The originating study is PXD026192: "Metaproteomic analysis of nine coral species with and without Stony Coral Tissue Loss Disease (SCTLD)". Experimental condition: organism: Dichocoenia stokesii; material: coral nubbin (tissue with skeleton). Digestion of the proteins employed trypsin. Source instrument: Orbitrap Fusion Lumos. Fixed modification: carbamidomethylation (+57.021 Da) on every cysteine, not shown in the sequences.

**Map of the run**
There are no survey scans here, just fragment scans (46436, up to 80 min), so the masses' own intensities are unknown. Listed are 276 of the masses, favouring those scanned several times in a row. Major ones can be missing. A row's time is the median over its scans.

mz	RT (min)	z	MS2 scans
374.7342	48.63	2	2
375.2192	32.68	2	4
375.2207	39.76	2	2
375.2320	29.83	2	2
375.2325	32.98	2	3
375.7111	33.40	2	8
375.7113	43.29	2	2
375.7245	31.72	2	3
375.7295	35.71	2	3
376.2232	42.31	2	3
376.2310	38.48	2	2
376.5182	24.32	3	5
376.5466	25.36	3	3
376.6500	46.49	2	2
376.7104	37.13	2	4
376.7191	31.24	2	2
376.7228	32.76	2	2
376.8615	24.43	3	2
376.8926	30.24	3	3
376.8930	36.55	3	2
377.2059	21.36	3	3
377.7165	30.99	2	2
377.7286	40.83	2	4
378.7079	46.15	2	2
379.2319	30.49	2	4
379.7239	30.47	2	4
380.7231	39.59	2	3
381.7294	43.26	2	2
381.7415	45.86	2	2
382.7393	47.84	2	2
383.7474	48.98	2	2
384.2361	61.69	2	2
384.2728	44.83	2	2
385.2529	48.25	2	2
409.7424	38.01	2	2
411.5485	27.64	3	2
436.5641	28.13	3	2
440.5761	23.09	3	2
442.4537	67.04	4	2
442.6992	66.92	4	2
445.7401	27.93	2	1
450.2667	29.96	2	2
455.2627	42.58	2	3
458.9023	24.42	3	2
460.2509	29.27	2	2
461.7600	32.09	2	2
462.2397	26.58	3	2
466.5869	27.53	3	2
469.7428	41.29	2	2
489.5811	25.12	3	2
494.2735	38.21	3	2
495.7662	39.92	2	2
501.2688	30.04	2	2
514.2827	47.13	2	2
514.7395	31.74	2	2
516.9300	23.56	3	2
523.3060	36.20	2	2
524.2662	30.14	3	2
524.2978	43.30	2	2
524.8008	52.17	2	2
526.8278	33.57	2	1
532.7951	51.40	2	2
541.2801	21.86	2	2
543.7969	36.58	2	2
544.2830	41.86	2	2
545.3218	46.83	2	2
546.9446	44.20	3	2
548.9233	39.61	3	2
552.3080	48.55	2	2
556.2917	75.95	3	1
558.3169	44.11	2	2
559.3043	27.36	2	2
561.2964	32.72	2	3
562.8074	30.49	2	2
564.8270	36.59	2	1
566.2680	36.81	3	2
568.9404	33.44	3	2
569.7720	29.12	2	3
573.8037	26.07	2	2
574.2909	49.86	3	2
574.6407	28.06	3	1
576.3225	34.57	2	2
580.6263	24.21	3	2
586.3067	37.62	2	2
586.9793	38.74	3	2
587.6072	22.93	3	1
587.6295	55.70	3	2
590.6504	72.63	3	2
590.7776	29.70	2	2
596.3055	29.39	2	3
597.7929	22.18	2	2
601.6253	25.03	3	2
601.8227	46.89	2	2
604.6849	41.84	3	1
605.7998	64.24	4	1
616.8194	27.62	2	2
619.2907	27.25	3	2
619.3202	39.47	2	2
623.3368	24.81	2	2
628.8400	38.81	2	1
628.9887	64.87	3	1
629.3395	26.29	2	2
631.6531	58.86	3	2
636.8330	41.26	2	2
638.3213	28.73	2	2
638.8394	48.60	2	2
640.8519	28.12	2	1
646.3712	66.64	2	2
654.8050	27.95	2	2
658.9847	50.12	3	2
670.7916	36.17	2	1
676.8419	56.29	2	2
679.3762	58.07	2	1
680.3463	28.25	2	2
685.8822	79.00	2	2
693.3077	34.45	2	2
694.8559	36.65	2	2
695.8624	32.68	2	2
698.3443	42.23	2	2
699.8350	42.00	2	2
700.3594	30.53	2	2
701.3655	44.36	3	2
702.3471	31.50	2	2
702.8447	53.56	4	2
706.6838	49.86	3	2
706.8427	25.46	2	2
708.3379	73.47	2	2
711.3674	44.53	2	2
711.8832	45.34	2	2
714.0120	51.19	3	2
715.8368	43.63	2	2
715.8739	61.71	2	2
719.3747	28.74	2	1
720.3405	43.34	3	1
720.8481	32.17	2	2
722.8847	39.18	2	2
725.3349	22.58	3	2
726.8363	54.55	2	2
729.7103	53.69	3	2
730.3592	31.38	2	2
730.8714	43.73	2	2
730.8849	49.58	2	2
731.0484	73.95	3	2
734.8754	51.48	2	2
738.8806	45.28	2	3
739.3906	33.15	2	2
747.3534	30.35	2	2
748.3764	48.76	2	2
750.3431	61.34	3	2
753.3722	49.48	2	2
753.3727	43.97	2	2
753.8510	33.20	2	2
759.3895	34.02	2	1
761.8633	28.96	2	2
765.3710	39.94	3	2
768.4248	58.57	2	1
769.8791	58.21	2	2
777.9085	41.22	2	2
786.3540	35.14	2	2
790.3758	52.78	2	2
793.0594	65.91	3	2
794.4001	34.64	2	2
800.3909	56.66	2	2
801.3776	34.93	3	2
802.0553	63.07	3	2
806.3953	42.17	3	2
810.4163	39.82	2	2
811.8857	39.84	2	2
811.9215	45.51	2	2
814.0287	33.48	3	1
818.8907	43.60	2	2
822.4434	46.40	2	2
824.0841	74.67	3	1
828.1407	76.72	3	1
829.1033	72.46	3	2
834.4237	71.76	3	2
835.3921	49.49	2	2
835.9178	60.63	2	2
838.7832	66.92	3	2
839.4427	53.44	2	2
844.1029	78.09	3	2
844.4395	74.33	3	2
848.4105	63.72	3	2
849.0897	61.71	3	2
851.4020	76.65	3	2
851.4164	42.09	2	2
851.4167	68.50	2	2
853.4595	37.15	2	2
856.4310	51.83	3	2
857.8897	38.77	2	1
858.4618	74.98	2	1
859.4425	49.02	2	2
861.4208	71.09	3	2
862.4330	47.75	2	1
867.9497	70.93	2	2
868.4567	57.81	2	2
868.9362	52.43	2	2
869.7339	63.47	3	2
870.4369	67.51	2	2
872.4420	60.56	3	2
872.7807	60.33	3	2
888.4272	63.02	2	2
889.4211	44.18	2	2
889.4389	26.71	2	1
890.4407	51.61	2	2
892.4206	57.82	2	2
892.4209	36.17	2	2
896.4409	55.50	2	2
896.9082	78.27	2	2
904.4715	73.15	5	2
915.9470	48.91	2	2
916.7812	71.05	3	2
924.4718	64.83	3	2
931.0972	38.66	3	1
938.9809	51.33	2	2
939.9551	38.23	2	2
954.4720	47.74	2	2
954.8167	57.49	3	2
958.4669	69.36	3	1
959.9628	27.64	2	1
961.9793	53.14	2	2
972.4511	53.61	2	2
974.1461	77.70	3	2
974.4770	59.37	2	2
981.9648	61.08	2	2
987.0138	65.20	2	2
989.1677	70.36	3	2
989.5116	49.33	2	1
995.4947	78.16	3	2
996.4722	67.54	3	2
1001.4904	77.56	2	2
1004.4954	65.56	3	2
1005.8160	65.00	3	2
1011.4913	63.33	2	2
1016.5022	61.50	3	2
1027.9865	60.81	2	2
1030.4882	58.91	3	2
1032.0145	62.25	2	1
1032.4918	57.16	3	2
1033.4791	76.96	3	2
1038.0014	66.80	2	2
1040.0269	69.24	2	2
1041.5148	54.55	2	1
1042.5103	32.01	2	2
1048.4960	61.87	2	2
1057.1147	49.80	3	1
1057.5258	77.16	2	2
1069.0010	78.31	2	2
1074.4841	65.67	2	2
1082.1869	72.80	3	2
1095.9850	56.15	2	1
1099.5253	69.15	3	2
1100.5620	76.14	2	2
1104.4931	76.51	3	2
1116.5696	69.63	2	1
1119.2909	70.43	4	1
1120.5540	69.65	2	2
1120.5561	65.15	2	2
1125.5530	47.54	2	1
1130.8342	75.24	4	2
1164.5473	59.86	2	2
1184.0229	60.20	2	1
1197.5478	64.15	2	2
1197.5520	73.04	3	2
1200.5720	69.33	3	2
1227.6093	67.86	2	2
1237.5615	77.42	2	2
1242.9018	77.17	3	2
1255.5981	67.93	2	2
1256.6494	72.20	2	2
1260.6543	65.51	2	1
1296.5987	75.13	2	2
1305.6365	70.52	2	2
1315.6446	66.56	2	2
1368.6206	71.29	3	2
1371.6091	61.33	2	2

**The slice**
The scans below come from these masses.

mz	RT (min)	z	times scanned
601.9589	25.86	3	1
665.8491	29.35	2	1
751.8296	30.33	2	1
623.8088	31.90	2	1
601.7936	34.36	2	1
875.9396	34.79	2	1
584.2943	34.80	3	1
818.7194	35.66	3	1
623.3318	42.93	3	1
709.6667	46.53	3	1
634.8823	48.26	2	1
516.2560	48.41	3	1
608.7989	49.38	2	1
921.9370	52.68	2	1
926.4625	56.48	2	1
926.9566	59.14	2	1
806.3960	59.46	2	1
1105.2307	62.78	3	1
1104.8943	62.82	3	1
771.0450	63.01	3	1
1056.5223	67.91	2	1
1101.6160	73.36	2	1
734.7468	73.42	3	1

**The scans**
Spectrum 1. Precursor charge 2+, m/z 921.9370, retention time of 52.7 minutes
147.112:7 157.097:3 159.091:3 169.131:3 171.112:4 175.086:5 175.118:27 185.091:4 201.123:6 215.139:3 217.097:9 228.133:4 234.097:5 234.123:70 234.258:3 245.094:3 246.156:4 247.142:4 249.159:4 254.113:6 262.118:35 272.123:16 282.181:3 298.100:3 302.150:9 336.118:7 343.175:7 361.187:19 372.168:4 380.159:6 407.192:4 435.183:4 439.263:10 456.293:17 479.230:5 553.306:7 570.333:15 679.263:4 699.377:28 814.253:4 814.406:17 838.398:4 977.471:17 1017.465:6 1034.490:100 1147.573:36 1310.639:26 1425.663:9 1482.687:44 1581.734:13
Assignment: none found

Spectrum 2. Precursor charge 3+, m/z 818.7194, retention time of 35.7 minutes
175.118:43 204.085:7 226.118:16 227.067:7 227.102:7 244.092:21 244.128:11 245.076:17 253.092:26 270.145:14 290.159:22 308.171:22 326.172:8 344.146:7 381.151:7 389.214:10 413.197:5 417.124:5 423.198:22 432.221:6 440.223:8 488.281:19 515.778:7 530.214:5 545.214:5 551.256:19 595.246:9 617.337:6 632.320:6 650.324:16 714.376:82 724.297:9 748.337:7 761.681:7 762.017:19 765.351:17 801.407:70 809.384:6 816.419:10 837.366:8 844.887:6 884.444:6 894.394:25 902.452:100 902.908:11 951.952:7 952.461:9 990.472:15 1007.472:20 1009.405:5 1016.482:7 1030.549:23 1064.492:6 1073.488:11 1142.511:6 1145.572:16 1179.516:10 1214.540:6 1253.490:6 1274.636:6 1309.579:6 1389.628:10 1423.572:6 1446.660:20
Assignment: GLHDEVDELGDEDKTSPEVVDR (confidence 90%)
Interpreted peaks:
- y1, 175.118
- internal-DE-H2O, 227.067
- internal-PE, 227.102
- internal-DK, 244.128
- internal-DE, 245.076
- internal-HD, 253.092
- b3-H2O, 290.159
- b3, 308.171
- internal-PEV, 326.172
- internal-DEV, 344.146
- y3, 389.214
- internal-GDED, 417.124
- b4, 423.198
- y4, 488.281
- y9++, 515.778
- y6, 714.376
- y7, 801.407
- y15++, 844.887
- y8-H2O, 884.444
- y8, 902.452
- y17++, 951.952
- y17++ isotope, 952.461
- y18-H2O++, 1007.472
- y18++, 1016.482
- y9, 1030.549
- y20++, 1142.511
- y10, 1145.572
- y11, 1274.636
- y12, 1389.628
- y13, 1446.660

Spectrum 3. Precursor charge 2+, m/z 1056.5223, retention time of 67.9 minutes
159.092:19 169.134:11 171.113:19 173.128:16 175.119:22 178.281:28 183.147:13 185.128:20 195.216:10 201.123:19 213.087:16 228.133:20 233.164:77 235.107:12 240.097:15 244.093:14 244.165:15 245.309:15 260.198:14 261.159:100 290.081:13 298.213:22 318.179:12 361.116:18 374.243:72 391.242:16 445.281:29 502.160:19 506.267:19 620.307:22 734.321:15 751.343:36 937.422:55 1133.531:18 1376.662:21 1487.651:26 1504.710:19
Assignment: FLLAVQDQM[Oxidation]LWMNDMLK (confidence 99%)
Interpreted peaks:
- immonium W, 159.092
- internal-AV, 171.113
- internal-LA, 185.128
- internal-VQ, 228.133
- a2, 233.164
- internal-QD, 244.093
- y2, 260.198
- b2, 261.159
- internal-LLA, 298.213
- internal-MND, 361.116
- b3, 374.243
- y3, 391.242
- b4, 445.281
- y4, 506.267
- y5, 620.307
- y6-NH3, 734.321
- y6, 751.343
- y7, 937.422

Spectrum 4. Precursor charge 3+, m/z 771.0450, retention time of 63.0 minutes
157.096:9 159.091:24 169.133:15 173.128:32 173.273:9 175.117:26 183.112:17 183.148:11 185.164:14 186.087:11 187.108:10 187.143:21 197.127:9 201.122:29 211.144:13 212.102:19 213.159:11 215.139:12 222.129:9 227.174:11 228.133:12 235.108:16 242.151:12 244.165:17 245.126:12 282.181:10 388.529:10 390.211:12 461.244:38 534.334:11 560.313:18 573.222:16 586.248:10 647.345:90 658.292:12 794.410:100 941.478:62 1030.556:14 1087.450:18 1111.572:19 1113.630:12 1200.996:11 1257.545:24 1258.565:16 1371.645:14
Assignment: DGDDGIQKEELGLFFSVAQSR (confidence 99%)
Interpreted peaks:
- y1, 175.117
- internal-SV, 187.108
- internal-FS, 235.108
- y2-NH3, 245.126
- y3, 390.211
- y4, 461.244
- y5, 560.313
- y6, 647.345
- y7, 794.410
- y8, 941.478
- b10, 1087.450
- y10, 1111.572
- b12, 1257.545

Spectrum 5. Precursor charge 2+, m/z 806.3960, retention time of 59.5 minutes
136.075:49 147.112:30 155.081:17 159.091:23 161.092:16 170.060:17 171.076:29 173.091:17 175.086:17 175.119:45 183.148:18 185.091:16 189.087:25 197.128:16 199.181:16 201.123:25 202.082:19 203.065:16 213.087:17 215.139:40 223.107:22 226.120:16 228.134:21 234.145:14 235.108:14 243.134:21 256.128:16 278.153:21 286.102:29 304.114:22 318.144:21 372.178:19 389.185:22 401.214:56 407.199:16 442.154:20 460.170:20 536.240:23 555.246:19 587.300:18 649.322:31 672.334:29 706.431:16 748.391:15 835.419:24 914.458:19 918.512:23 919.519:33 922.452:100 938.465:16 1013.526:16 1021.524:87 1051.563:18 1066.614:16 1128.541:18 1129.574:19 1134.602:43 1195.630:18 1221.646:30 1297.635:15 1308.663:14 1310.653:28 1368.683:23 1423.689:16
Assignment: STDSSLVSSVLEEMK (confidence 99%)
Interpreted peaks:
- y1, 147.112
- a2, 161.092
- b2-H2O, 171.076
- b2, 189.087
- y2, 278.153
- b3-H2O, 286.102
- b3, 304.114
- internal-LEE, 372.178
- y3-H2O, 389.185
- y3, 407.199
- b5-H2O, 460.170
- y4, 536.240
- y5, 649.322
- y6, 748.391
- y7, 835.419
- y8, 922.452
- y9, 1021.524
- y10, 1134.602
- y11, 1221.646
- y12, 1308.663
- y13, 1423.689

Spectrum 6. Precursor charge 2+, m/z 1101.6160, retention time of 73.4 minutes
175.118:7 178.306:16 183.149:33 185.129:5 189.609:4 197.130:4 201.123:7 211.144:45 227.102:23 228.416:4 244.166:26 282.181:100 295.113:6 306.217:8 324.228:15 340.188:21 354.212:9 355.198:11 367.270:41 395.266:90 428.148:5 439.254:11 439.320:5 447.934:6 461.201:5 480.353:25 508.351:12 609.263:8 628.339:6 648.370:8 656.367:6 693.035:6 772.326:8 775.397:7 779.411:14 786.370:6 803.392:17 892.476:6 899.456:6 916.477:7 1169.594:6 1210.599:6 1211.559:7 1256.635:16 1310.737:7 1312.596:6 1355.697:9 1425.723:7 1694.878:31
Assignment: LPLALPELVSNYMLYLQPK (confidence 95%)
Interpreted peaks:
- a2, 183.149
- internal-LA, 185.129
- b2, 211.144
- internal-PE, 227.102
- y2, 244.166
- internal-PLA, 282.181
- internal-YM, 295.113
- b3-H2O, 306.217
- b3, 324.228
- internal-LPE, 340.188
- y3-H2O, 354.212
- y3-NH3, 355.198
- a4, 367.270
- b4, 395.266
- internal-PELV, 439.254
- a5, 480.353
- b5, 508.351
- y5, 648.370
- y9, 1169.594
- y10, 1256.635
- b12, 1310.737
- y11, 1355.697
- y14, 1694.878

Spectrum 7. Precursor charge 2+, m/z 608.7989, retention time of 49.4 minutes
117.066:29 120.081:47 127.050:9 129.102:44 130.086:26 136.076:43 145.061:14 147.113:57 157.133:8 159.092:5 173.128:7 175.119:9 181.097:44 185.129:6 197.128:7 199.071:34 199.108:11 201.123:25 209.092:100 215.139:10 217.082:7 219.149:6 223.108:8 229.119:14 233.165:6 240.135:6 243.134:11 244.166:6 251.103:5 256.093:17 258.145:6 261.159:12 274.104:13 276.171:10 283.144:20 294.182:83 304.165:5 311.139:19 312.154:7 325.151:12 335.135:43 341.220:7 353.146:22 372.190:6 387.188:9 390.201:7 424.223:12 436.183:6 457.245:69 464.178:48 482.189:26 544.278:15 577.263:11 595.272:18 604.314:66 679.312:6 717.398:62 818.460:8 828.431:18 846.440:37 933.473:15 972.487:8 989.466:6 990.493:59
Assignment: EPGSELFYFK (confidence 99%)
Interpreted peaks:
- internal-GS-CO, 117.066
- immonium F, 120.081
- internal-GS-H2O, 127.050
- y1-H2O, 129.102
- y1-NH3, 130.086
- immonium Y, 136.076
- internal-GS, 145.061
- y1, 147.113
- internal-SE-H2O, 199.071
- a2, 199.108
- b2-H2O, 209.092
- internal-EL-CO, 215.139
- internal-SE, 217.082
- internal-LF-CO, 233.165
- internal-EL, 243.134
- internal-GSE-H2O, 256.093
- internal-LF, 261.159
- internal-GSE, 274.104
- y2-H2O, 276.171
- internal-FY-CO, 283.144
- y2, 294.182
- internal-FY, 311.139
- b4-H2O, 353.146
- internal-ELF-H2O, 372.190
- internal-GSEL, 387.188
- internal-ELF, 390.201
- internal-LFY, 424.223
- y3, 457.245
- b5-H2O, 482.189
- y9++, 544.278
- b6-H2O, 595.272
- y4, 604.314
- y5, 717.398
- y6-H2O, 828.431
- y6, 846.440
- y7, 933.473
- y8-H2O, 972.487
- y8, 990.493

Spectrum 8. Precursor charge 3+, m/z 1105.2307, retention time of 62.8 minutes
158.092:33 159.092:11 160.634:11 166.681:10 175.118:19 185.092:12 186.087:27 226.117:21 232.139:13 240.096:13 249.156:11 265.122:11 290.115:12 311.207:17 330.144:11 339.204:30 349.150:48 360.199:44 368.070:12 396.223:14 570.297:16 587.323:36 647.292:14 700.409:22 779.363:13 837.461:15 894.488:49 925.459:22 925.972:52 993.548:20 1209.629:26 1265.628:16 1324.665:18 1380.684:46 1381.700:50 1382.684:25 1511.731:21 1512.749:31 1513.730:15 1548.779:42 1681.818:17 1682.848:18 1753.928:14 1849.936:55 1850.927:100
Assignment: NAYTTLDASGLSVGLPAGLMGNSEVGHLNIGAGR as its M+1 isotope (confidence 99%)
Interpreted peaks:
- a2, 158.092
- y1, 175.118
- b2, 186.087
- internal-PAG, 226.117
- y2, 232.139
- internal-GLPA, 339.204
- b3, 349.150
- y4, 360.199
- y6-NH3, 570.297
- y6, 587.323
- b6-NH3, 647.292
- y7, 700.409
- b7, 779.363
- y8, 837.461
- y9, 894.488
- y19++, 925.459
- y10, 993.548
- y12, 1209.629
- y14, 1380.684
- y29++, 1381.700
- y15, 1511.731
- y17, 1681.818
- y19, 1849.936
- y19 isotope, 1850.927

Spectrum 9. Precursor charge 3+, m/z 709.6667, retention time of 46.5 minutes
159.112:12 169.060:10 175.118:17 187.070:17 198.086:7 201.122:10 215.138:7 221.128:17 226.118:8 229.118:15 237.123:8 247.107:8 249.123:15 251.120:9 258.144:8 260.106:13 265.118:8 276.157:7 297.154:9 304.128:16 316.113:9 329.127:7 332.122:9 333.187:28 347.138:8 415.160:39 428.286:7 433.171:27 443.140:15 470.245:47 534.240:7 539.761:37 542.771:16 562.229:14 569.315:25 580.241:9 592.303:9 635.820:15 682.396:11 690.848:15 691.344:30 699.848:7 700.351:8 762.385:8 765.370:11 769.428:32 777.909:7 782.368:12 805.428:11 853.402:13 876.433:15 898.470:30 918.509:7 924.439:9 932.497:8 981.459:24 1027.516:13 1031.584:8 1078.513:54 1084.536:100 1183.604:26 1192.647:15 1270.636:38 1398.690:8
Assignment: none found

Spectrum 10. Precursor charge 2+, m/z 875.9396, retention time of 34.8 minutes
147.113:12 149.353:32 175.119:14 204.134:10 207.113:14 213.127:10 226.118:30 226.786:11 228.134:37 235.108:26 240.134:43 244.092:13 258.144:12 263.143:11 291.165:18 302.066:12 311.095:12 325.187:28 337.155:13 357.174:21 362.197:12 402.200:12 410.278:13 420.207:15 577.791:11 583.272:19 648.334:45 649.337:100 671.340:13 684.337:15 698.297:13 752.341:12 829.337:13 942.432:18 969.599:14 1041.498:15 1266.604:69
Assignment: INEKPQVIMDYESGK (confidence 99%)
Interpreted peaks:
- y1, 147.113
- y2, 204.134
- b2, 228.134
- y3, 291.165
- internal-PQV, 325.187
- b3, 357.174
- y4-H2O, 402.200
- y4, 420.207
- y5, 583.272
- internal-PQVIMD, 684.337
- y6, 698.297
- y7, 829.337
- y9, 1041.498
- y11, 1266.604

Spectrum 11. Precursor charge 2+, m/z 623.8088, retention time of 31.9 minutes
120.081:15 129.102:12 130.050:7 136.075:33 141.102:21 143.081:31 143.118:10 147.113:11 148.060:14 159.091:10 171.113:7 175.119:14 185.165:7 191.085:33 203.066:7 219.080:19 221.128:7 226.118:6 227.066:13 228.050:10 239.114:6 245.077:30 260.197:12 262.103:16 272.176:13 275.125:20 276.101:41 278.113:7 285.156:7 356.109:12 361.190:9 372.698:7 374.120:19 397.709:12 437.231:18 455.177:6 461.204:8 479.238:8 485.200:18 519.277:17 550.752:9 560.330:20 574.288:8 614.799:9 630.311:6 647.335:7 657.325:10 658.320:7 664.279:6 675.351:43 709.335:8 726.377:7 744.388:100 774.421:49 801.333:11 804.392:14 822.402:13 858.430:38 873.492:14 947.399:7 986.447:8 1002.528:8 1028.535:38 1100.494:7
Assignment: EDEVVDAWKR (confidence 99%)
Interpreted peaks:
- immonium W, 159.091
- y1, 175.119
- b2-H2O, 227.066
- b2, 245.077
- b3-H2O, 356.109
- b3, 374.120
- b4-H2O, 455.177
- y4, 560.330
- prec-H2O++, 614.799
- y5-NH3, 658.320
- y5, 675.351
- y6, 774.421
- y7, 873.492
- y8, 1002.528

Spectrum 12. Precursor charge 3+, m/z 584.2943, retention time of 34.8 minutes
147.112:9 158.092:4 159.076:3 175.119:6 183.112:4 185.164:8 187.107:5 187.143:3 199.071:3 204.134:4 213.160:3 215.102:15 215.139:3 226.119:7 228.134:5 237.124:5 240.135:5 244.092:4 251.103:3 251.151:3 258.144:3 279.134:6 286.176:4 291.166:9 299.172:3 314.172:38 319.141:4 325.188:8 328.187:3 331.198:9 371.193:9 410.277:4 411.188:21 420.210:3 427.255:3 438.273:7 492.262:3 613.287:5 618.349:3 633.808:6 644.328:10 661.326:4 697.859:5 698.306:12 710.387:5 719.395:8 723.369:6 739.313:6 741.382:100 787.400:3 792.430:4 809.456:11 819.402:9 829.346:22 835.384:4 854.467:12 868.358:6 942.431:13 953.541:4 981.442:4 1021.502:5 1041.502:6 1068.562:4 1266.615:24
Same neutral mass as scan 10, at another charge and at about the same time. Shared peaks include scan 10's y1, y2, y3, y4, y6, y7, y9 and y11.
Assignment: INEKPQVIMDYESGK (confidence 99%)
Interpreted peaks:
- y1, 147.112
- y2-NH3, 187.107
- y2, 204.134
- b2, 228.134
- y3, 291.166
- internal-PQV, 325.188
- y4, 420.210
- internal-PQVI, 438.273
- y11++, 633.808
- y12++, 697.859
- y6, 698.306
- b6, 710.387
- b7-NH3, 792.430
- b7, 809.456
- y14++, 819.402
- y7, 829.346
- y8, 942.431
- y9, 1041.502
- y11, 1266.615
Another precursor seems to contribute: VDVLPPTDPSK (2+, m/z 584.32): b2 215.102, b3 314.172, y3 331.198, b4 427.255, y6 644.328, y7 741.382, y8 854.467, y9 953.541, y10 1068.562

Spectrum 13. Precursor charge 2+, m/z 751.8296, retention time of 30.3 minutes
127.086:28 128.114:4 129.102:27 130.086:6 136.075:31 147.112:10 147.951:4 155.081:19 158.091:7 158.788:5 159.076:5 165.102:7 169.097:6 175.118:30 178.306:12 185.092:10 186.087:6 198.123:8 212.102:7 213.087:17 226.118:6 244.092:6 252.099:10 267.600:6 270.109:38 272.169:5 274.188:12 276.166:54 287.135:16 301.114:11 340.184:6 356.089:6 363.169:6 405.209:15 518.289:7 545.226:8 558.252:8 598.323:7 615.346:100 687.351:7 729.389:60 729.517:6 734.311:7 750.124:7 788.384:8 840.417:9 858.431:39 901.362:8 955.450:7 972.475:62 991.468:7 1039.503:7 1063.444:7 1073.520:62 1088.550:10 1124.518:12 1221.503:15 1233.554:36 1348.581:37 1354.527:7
Assignment: GPDCTNQ[Deamidated]NPLETR (confidence 90%); else GPDCTN[Deamidated]QNPLETR (confidence 5%)
Interpreted peaks, assuming the first:
- a2, 127.086
- b2, 155.081
- y1-NH3, 158.091
- y1, 175.118
- internal-PD-CO, 185.092
- internal-NP, 212.102
- internal-PD, 213.087
- internal-NQ[Deamidated], 244.092
- b3-H2O, 252.099
- b3, 270.109
- y2, 276.166
- internal-PLE, 340.184
- y3, 405.209
- y4, 518.289
- y5-NH3, 598.323
- y5, 615.346
- y6, 729.389
- y7-H2O, 840.417
- y7, 858.431
- y8-NH3, 955.450
- y8, 972.475
- y9, 1073.520
- y10, 1233.554
- y11, 1348.581

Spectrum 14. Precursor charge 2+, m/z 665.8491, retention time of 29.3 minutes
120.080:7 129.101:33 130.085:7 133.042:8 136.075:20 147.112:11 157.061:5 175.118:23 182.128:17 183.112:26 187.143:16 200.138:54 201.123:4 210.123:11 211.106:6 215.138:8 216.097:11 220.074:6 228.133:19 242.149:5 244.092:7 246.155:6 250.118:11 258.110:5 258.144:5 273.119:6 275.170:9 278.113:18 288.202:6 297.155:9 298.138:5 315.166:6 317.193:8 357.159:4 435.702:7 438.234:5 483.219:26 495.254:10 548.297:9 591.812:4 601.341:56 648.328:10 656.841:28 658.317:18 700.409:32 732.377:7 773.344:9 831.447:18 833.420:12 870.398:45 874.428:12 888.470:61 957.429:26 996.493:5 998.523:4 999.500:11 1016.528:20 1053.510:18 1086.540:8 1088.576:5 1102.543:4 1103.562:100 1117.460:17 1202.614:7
Assignment: QVSQGMVGQVAAR (confidence 99%)
Interpreted peaks:
- y1, 175.118
- a2, 200.138
- b2-H2O, 210.123
- b2-NH3, 211.106
- internal-SQ, 216.097
- b2, 228.133
- internal-VAA, 242.149
- y2, 246.155
- internal-SQG, 273.119
- b3-H2O, 297.155
- b3-NH3, 298.138
- b3, 315.166
- y3, 317.193
- b5-NH3, 483.219
- y6, 601.341
- prec-H2O++, 656.841
- y7, 700.409
- y8, 831.447
- y9, 888.470
- b10-H2O, 996.493
- y10-NH3, 999.500
- y10, 1016.528
- y11-NH3, 1086.540
- y11, 1103.562

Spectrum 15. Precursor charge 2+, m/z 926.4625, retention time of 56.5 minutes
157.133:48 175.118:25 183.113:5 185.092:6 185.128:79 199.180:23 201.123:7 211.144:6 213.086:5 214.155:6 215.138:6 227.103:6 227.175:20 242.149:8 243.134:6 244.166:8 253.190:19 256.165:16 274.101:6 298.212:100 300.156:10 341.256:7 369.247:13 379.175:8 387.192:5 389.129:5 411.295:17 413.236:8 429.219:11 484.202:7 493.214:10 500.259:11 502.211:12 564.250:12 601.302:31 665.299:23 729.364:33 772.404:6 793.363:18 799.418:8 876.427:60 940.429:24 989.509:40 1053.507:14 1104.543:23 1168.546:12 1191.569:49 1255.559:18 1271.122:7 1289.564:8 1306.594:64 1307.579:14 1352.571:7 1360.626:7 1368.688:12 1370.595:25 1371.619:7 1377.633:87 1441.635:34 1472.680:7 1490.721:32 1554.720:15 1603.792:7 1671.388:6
Assignment: ALLLADSDLFQTSNGMR (confidence 90%)
Interpreted peaks:
- a2, 157.133
- y1, 175.118
- b2, 185.128
- internal-ADS, 274.101
- b3, 298.212
- internal-LAD, 300.156
- internal-ADSD, 389.129
- b4, 411.295
- internal-LLAD, 413.236
- y5, 564.250
- y6, 665.299
- y7, 793.363
- b8, 799.418
- y8, 940.429
- y9, 1053.507
- y10, 1168.546
- y11, 1255.559
- y12-H2O, 1352.571
- y12, 1370.595
- y13, 1441.635
- y14, 1554.720

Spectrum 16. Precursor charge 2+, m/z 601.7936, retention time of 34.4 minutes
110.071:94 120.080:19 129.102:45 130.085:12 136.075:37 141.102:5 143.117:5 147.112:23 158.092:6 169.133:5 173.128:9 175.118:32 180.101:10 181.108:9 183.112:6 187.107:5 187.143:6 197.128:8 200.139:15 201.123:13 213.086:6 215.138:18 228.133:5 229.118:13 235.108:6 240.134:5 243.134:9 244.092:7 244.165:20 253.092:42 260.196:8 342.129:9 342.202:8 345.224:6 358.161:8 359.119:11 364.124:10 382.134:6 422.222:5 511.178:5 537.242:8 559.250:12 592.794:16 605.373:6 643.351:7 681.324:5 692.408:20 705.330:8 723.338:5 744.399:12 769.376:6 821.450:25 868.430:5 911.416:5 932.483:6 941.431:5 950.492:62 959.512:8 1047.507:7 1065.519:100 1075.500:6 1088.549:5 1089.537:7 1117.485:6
Assignment: HDEESFIGIR (confidence 99%)
Interpreted peaks:
- immonium H, 110.071
- immonium F, 120.080
- y1-NH3, 158.092
- y1, 175.118
- internal-SF, 235.108
- b2, 253.092
- y3, 345.224
- b3-H2O, 364.124
- b3, 382.134
- b4, 511.178
- y5, 605.373
- y6, 692.408
- y7, 821.450
- y8-H2O, 932.483
- y8, 950.492
- y9-H2O, 1047.507
- y9, 1065.519

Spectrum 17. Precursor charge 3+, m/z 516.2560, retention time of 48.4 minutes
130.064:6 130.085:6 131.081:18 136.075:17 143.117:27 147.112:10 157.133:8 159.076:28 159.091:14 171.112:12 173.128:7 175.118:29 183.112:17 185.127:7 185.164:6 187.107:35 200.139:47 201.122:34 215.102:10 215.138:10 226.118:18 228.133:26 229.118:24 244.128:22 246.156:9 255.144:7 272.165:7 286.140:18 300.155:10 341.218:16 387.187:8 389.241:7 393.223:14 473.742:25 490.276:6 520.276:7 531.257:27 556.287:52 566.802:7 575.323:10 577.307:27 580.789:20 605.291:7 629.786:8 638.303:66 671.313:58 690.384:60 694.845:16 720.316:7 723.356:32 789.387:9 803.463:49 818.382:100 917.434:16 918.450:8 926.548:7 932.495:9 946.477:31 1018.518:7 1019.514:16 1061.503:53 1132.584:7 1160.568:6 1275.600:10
Assignment: TGIDVDKFDYFAR (confidence 99%)
Interpreted peaks:
- a2, 131.081
- immonium Y, 136.075
- internal-GI-CO, 143.117
- b2, 159.076
- internal-GI, 171.112
- y1, 175.118
- internal-DV-CO, 187.107
- internal-ID-CO, 201.122
- internal-DV, 215.102
- internal-ID, 229.118
- internal-DK, 244.128
- y2, 246.156
- internal-GID, 286.140
- b4, 387.187
- y3, 393.223
- y7++, 473.742
- y8++, 531.257
- y4, 556.287
- y9++, 580.789
- y10-NH3++, 629.786
- y10++, 638.303
- y5, 671.313
- y11++, 694.845
- y12++, 723.356
- y6, 818.382
- y7, 946.477
- y8, 1061.503
- y9, 1160.568
- y10, 1275.600

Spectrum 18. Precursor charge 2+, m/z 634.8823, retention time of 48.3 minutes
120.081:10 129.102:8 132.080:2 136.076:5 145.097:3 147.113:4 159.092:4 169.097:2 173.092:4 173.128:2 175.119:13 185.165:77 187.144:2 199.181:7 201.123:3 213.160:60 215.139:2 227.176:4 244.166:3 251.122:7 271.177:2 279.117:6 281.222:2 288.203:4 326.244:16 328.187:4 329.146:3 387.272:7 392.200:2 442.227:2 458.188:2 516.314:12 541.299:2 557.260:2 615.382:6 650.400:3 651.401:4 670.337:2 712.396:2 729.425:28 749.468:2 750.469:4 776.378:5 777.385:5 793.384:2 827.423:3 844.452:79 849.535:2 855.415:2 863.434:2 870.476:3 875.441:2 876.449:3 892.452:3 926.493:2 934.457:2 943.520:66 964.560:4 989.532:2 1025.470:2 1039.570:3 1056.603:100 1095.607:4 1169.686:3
Assignment: VILVDNVEVIR (confidence 99%)
Interpreted peaks:
- y1, 175.119
- a2, 185.165
- internal-IL-CO, 199.181
- b2, 213.160
- internal-IL, 227.176
- y2-NH3, 271.177
- y2, 288.203
- b3, 326.244
- internal-LVD, 328.187
- internal-VDN, 329.146
- y3, 387.272
- internal-LVDN, 442.227
- internal-DNVE, 458.188
- y4, 516.314
- y5, 615.382
- y6-NH3, 712.396
- y6, 729.425
- y7-NH3, 827.423
- y7, 844.452
- y8-NH3, 926.493
- y8, 943.520
- y9-NH3, 1039.570
- y9, 1056.603
- y10, 1169.686

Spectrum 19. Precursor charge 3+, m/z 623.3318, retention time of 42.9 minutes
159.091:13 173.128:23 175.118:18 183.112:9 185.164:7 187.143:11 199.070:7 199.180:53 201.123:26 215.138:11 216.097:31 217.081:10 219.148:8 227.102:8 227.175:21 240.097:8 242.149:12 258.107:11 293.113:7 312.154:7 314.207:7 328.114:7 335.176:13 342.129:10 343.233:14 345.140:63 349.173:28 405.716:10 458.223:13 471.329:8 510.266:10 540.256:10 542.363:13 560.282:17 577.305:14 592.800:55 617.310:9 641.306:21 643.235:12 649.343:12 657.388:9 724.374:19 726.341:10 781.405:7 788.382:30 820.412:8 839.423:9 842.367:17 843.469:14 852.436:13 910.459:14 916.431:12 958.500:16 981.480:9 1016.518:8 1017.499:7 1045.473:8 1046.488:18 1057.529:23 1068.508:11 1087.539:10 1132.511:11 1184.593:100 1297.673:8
Assignment: LLSQEIPEDWDAKPVK (confidence 99%)
Interpreted peaks:
- immonium W, 159.091
- a2, 199.180
- b2, 227.175
- b3, 314.207
- internal-PED, 342.129
- y3, 343.233
- internal-SQE, 345.140
- internal-LSQE, 458.223
- y4, 471.329
- y5, 542.363
- y10++, 592.800
- internal-PEDWD, 643.235
- y11++, 649.343
- y6, 657.388
- y7, 843.469
- b15-H2O++, 852.436
- y8, 958.500
- y9, 1087.539
- y10, 1184.593
- y11, 1297.673

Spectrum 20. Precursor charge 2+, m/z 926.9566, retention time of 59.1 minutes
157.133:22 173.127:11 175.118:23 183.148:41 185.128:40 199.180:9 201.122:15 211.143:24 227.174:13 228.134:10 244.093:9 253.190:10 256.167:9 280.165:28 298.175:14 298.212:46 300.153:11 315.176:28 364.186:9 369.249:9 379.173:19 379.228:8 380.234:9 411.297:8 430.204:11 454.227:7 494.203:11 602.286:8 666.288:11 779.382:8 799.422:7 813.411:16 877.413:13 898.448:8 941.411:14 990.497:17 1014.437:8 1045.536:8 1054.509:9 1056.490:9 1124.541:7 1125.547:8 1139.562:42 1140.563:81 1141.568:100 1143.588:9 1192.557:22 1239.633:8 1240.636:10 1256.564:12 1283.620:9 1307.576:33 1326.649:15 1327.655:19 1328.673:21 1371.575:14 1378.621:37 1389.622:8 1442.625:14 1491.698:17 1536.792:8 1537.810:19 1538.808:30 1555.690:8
Relative to scan 15, this peptide measures about 0.99 Da heavier. Shared peaks include scan 15's b2, b3, b4, b8 and y1. Moved by the same mass: that scan's y6 to 666.288, y8 to 941.411, y9 to 1054.509, y11 to 1256.564, y12 to 1371.575.
Assignment: ALLLADSDLFQTSN[Deamidated]GMR (confidence 85%)
Interpreted peaks:
- a2, 157.133
- y1, 175.118
- b2, 185.128
- b3, 298.212
- internal-LAD, 300.153
- b4, 411.297
- y6, 666.288
- b8, 799.422
- y8, 941.411
- y9, 1054.509
- y11, 1256.564
- y12, 1371.575
- y13, 1442.625
- y14, 1555.690

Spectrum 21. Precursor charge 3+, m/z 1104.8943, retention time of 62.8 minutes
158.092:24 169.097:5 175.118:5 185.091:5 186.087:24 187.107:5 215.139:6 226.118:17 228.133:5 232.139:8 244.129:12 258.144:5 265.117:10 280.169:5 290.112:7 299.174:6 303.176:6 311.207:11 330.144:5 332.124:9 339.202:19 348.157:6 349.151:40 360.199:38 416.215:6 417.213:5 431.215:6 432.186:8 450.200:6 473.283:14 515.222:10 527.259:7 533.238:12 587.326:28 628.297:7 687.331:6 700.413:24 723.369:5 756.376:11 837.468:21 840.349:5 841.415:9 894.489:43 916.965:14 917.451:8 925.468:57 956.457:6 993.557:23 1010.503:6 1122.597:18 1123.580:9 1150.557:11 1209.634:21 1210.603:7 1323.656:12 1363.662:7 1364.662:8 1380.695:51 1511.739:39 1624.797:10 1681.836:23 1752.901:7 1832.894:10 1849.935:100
Assignment: NAYTTLDASGLSVGLPAGLMGNSEVGHLNIGAGR (confidence 99%)
Interpreted peaks:
- a2, 158.092
- internal-PA, 169.097
- y1, 175.118
- b2, 186.087
- internal-SV, 187.107
- internal-TL, 215.139
- internal-PAG, 226.118
- internal-LN, 228.133
- y2, 232.139
- internal-SVG, 244.129
- internal-SGL, 258.144
- internal-YT, 265.117
- y3, 303.176
- b3-NH3, 332.124
- internal-GLPA, 339.202
- b3, 349.151
- y4, 360.199
- internal-TTLD, 431.215
- b4-H2O, 432.186
- b4, 450.200
- y5, 473.283
- b5-H2O, 533.238
- y6, 587.326
- y7, 700.413
- y15++, 756.376
- y8, 837.468
- y17++, 841.415
- y9, 894.489
- y19-NH3++, 916.965
- y19++, 925.468
- y10, 993.557
- y11, 1122.597
- y12, 1209.634
- y13, 1323.656
- b28++, 1363.662
- y14, 1380.695
- y15, 1511.739
- y16, 1624.797
- y17, 1681.836
- y18, 1752.901
- y19-NH3, 1832.894
- y19, 1849.935

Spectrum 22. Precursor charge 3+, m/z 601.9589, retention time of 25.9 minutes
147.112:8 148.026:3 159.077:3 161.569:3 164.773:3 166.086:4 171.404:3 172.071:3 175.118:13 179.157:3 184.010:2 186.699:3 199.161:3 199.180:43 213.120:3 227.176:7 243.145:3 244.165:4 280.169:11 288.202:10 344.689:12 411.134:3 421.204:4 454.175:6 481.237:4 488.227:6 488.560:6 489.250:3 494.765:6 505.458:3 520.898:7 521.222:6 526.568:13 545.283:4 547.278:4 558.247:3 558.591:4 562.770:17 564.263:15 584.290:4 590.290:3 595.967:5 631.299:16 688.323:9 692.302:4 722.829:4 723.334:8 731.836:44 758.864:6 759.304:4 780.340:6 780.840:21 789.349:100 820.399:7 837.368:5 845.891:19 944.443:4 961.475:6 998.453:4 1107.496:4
Assignment: LIDSNHYASDEVRD[Methyl]R (confidence 60%); else LIDSNHYASDEVR[Methyl]DR (confidence 25%); else LIDSNHYASDE[Methyl]VRDR (confidence 5%)
Interpreted peaks, assuming the first:
- internal-AS, 159.077
- y1, 175.118
- a2, 199.180
- b2, 227.176
- y4++, 280.169
- y5++, 344.689
- y8++, 481.237
- y12+++, 488.227
- y12+++ isotope, 488.560
- y13+++, 526.568
- y9++, 562.770
- y14+++, 564.263
- y10++, 631.299
- y11++, 688.323
- y12-H2O++, 722.829
- y12++, 731.836
- y13-H2O++, 780.340
- y13-NH3++, 780.840
- y13++, 789.349
- y14++, 845.891
- y8-NH3, 944.443
- y8, 961.475
- y9-NH3, 1107.496

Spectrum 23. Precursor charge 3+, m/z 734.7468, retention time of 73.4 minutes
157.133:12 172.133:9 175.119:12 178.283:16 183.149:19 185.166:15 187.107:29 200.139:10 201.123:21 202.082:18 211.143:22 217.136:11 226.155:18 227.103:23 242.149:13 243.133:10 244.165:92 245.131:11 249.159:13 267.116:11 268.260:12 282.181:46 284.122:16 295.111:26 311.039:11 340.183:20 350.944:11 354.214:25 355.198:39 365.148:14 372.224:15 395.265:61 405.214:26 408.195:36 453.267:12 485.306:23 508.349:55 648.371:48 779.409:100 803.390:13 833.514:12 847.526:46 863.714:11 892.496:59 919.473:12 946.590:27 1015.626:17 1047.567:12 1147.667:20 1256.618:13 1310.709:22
The same neutral mass as scan 6, in a different charge state and at about the same time. Recurring here: scan 6's b2, b4, b5, y2 and y5.
Assignment: LPLALPELVSNYMLYLQPK (confidence 95%)
Interpreted peaks:
- a2, 183.149
- internal-VS, 187.107
- internal-SN, 202.082
- b2, 211.143
- internal-ML-CO, 217.136
- y2-H2O, 226.155
- internal-PE, 227.103
- internal-LQ, 242.149
- internal-EL, 243.133
- y2, 244.165
- internal-ML, 245.131
- internal-YM-CO, 267.116
- internal-PLA, 282.181
- internal-YM, 295.111
- internal-LPE, 340.183
- y3-H2O, 354.214
- y3-NH3, 355.198
- y3, 372.224
- b4, 395.265
- internal-YLQ, 405.214
- internal-YML, 408.195
- internal-LPEL, 453.267
- y4, 485.306
- b5, 508.349
- y5, 648.371
- b8, 847.526
- y7, 892.496
- b9, 946.590
- b11, 1147.667

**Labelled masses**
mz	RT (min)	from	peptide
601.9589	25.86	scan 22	LIDSNHYASDEVRD[Methyl]R (site uncertain)
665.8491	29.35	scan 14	QVSQGMVGQVAAR
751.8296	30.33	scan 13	GPDCTNQ[Deamidated]NPLETR (site uncertain)
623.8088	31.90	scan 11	EDEVVDAWKR
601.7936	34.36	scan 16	HDEESFIGIR
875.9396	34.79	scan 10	INEKPQVIMDYESGK
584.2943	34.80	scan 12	INEKPQVIMDYESGK
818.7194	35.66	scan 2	GLHDEVDELGDEDKTSPEVVDR
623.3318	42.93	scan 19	LLSQEIPEDWDAKPVK
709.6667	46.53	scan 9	no label
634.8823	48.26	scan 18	VILVDNVEVIR
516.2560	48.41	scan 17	TGIDVDKFDYFAR
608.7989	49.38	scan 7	EPGSELFYFK
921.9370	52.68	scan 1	no label
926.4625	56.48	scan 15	ALLLADSDLFQTSNGMR
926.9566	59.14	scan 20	ALLLADSDLFQTSN[Deamidated]GMR
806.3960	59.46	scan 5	STDSSLVSSVLEEMK
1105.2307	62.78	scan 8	NAYTTLDASGLSVGLPAGLMGNSEVGHLNIGAGR as its M+1 isotope
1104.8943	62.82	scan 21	NAYTTLDASGLSVGLPAGLMGNSEVGHLNIGAGR
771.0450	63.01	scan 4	DGDDGIQKEELGLFFSVAQSR
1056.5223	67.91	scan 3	FLLAVQDQM[Oxidation]LWMNDMLK
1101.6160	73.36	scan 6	LPLALPELVSNYMLYLQPK
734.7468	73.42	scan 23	LPLALPELVSNYMLYLQPK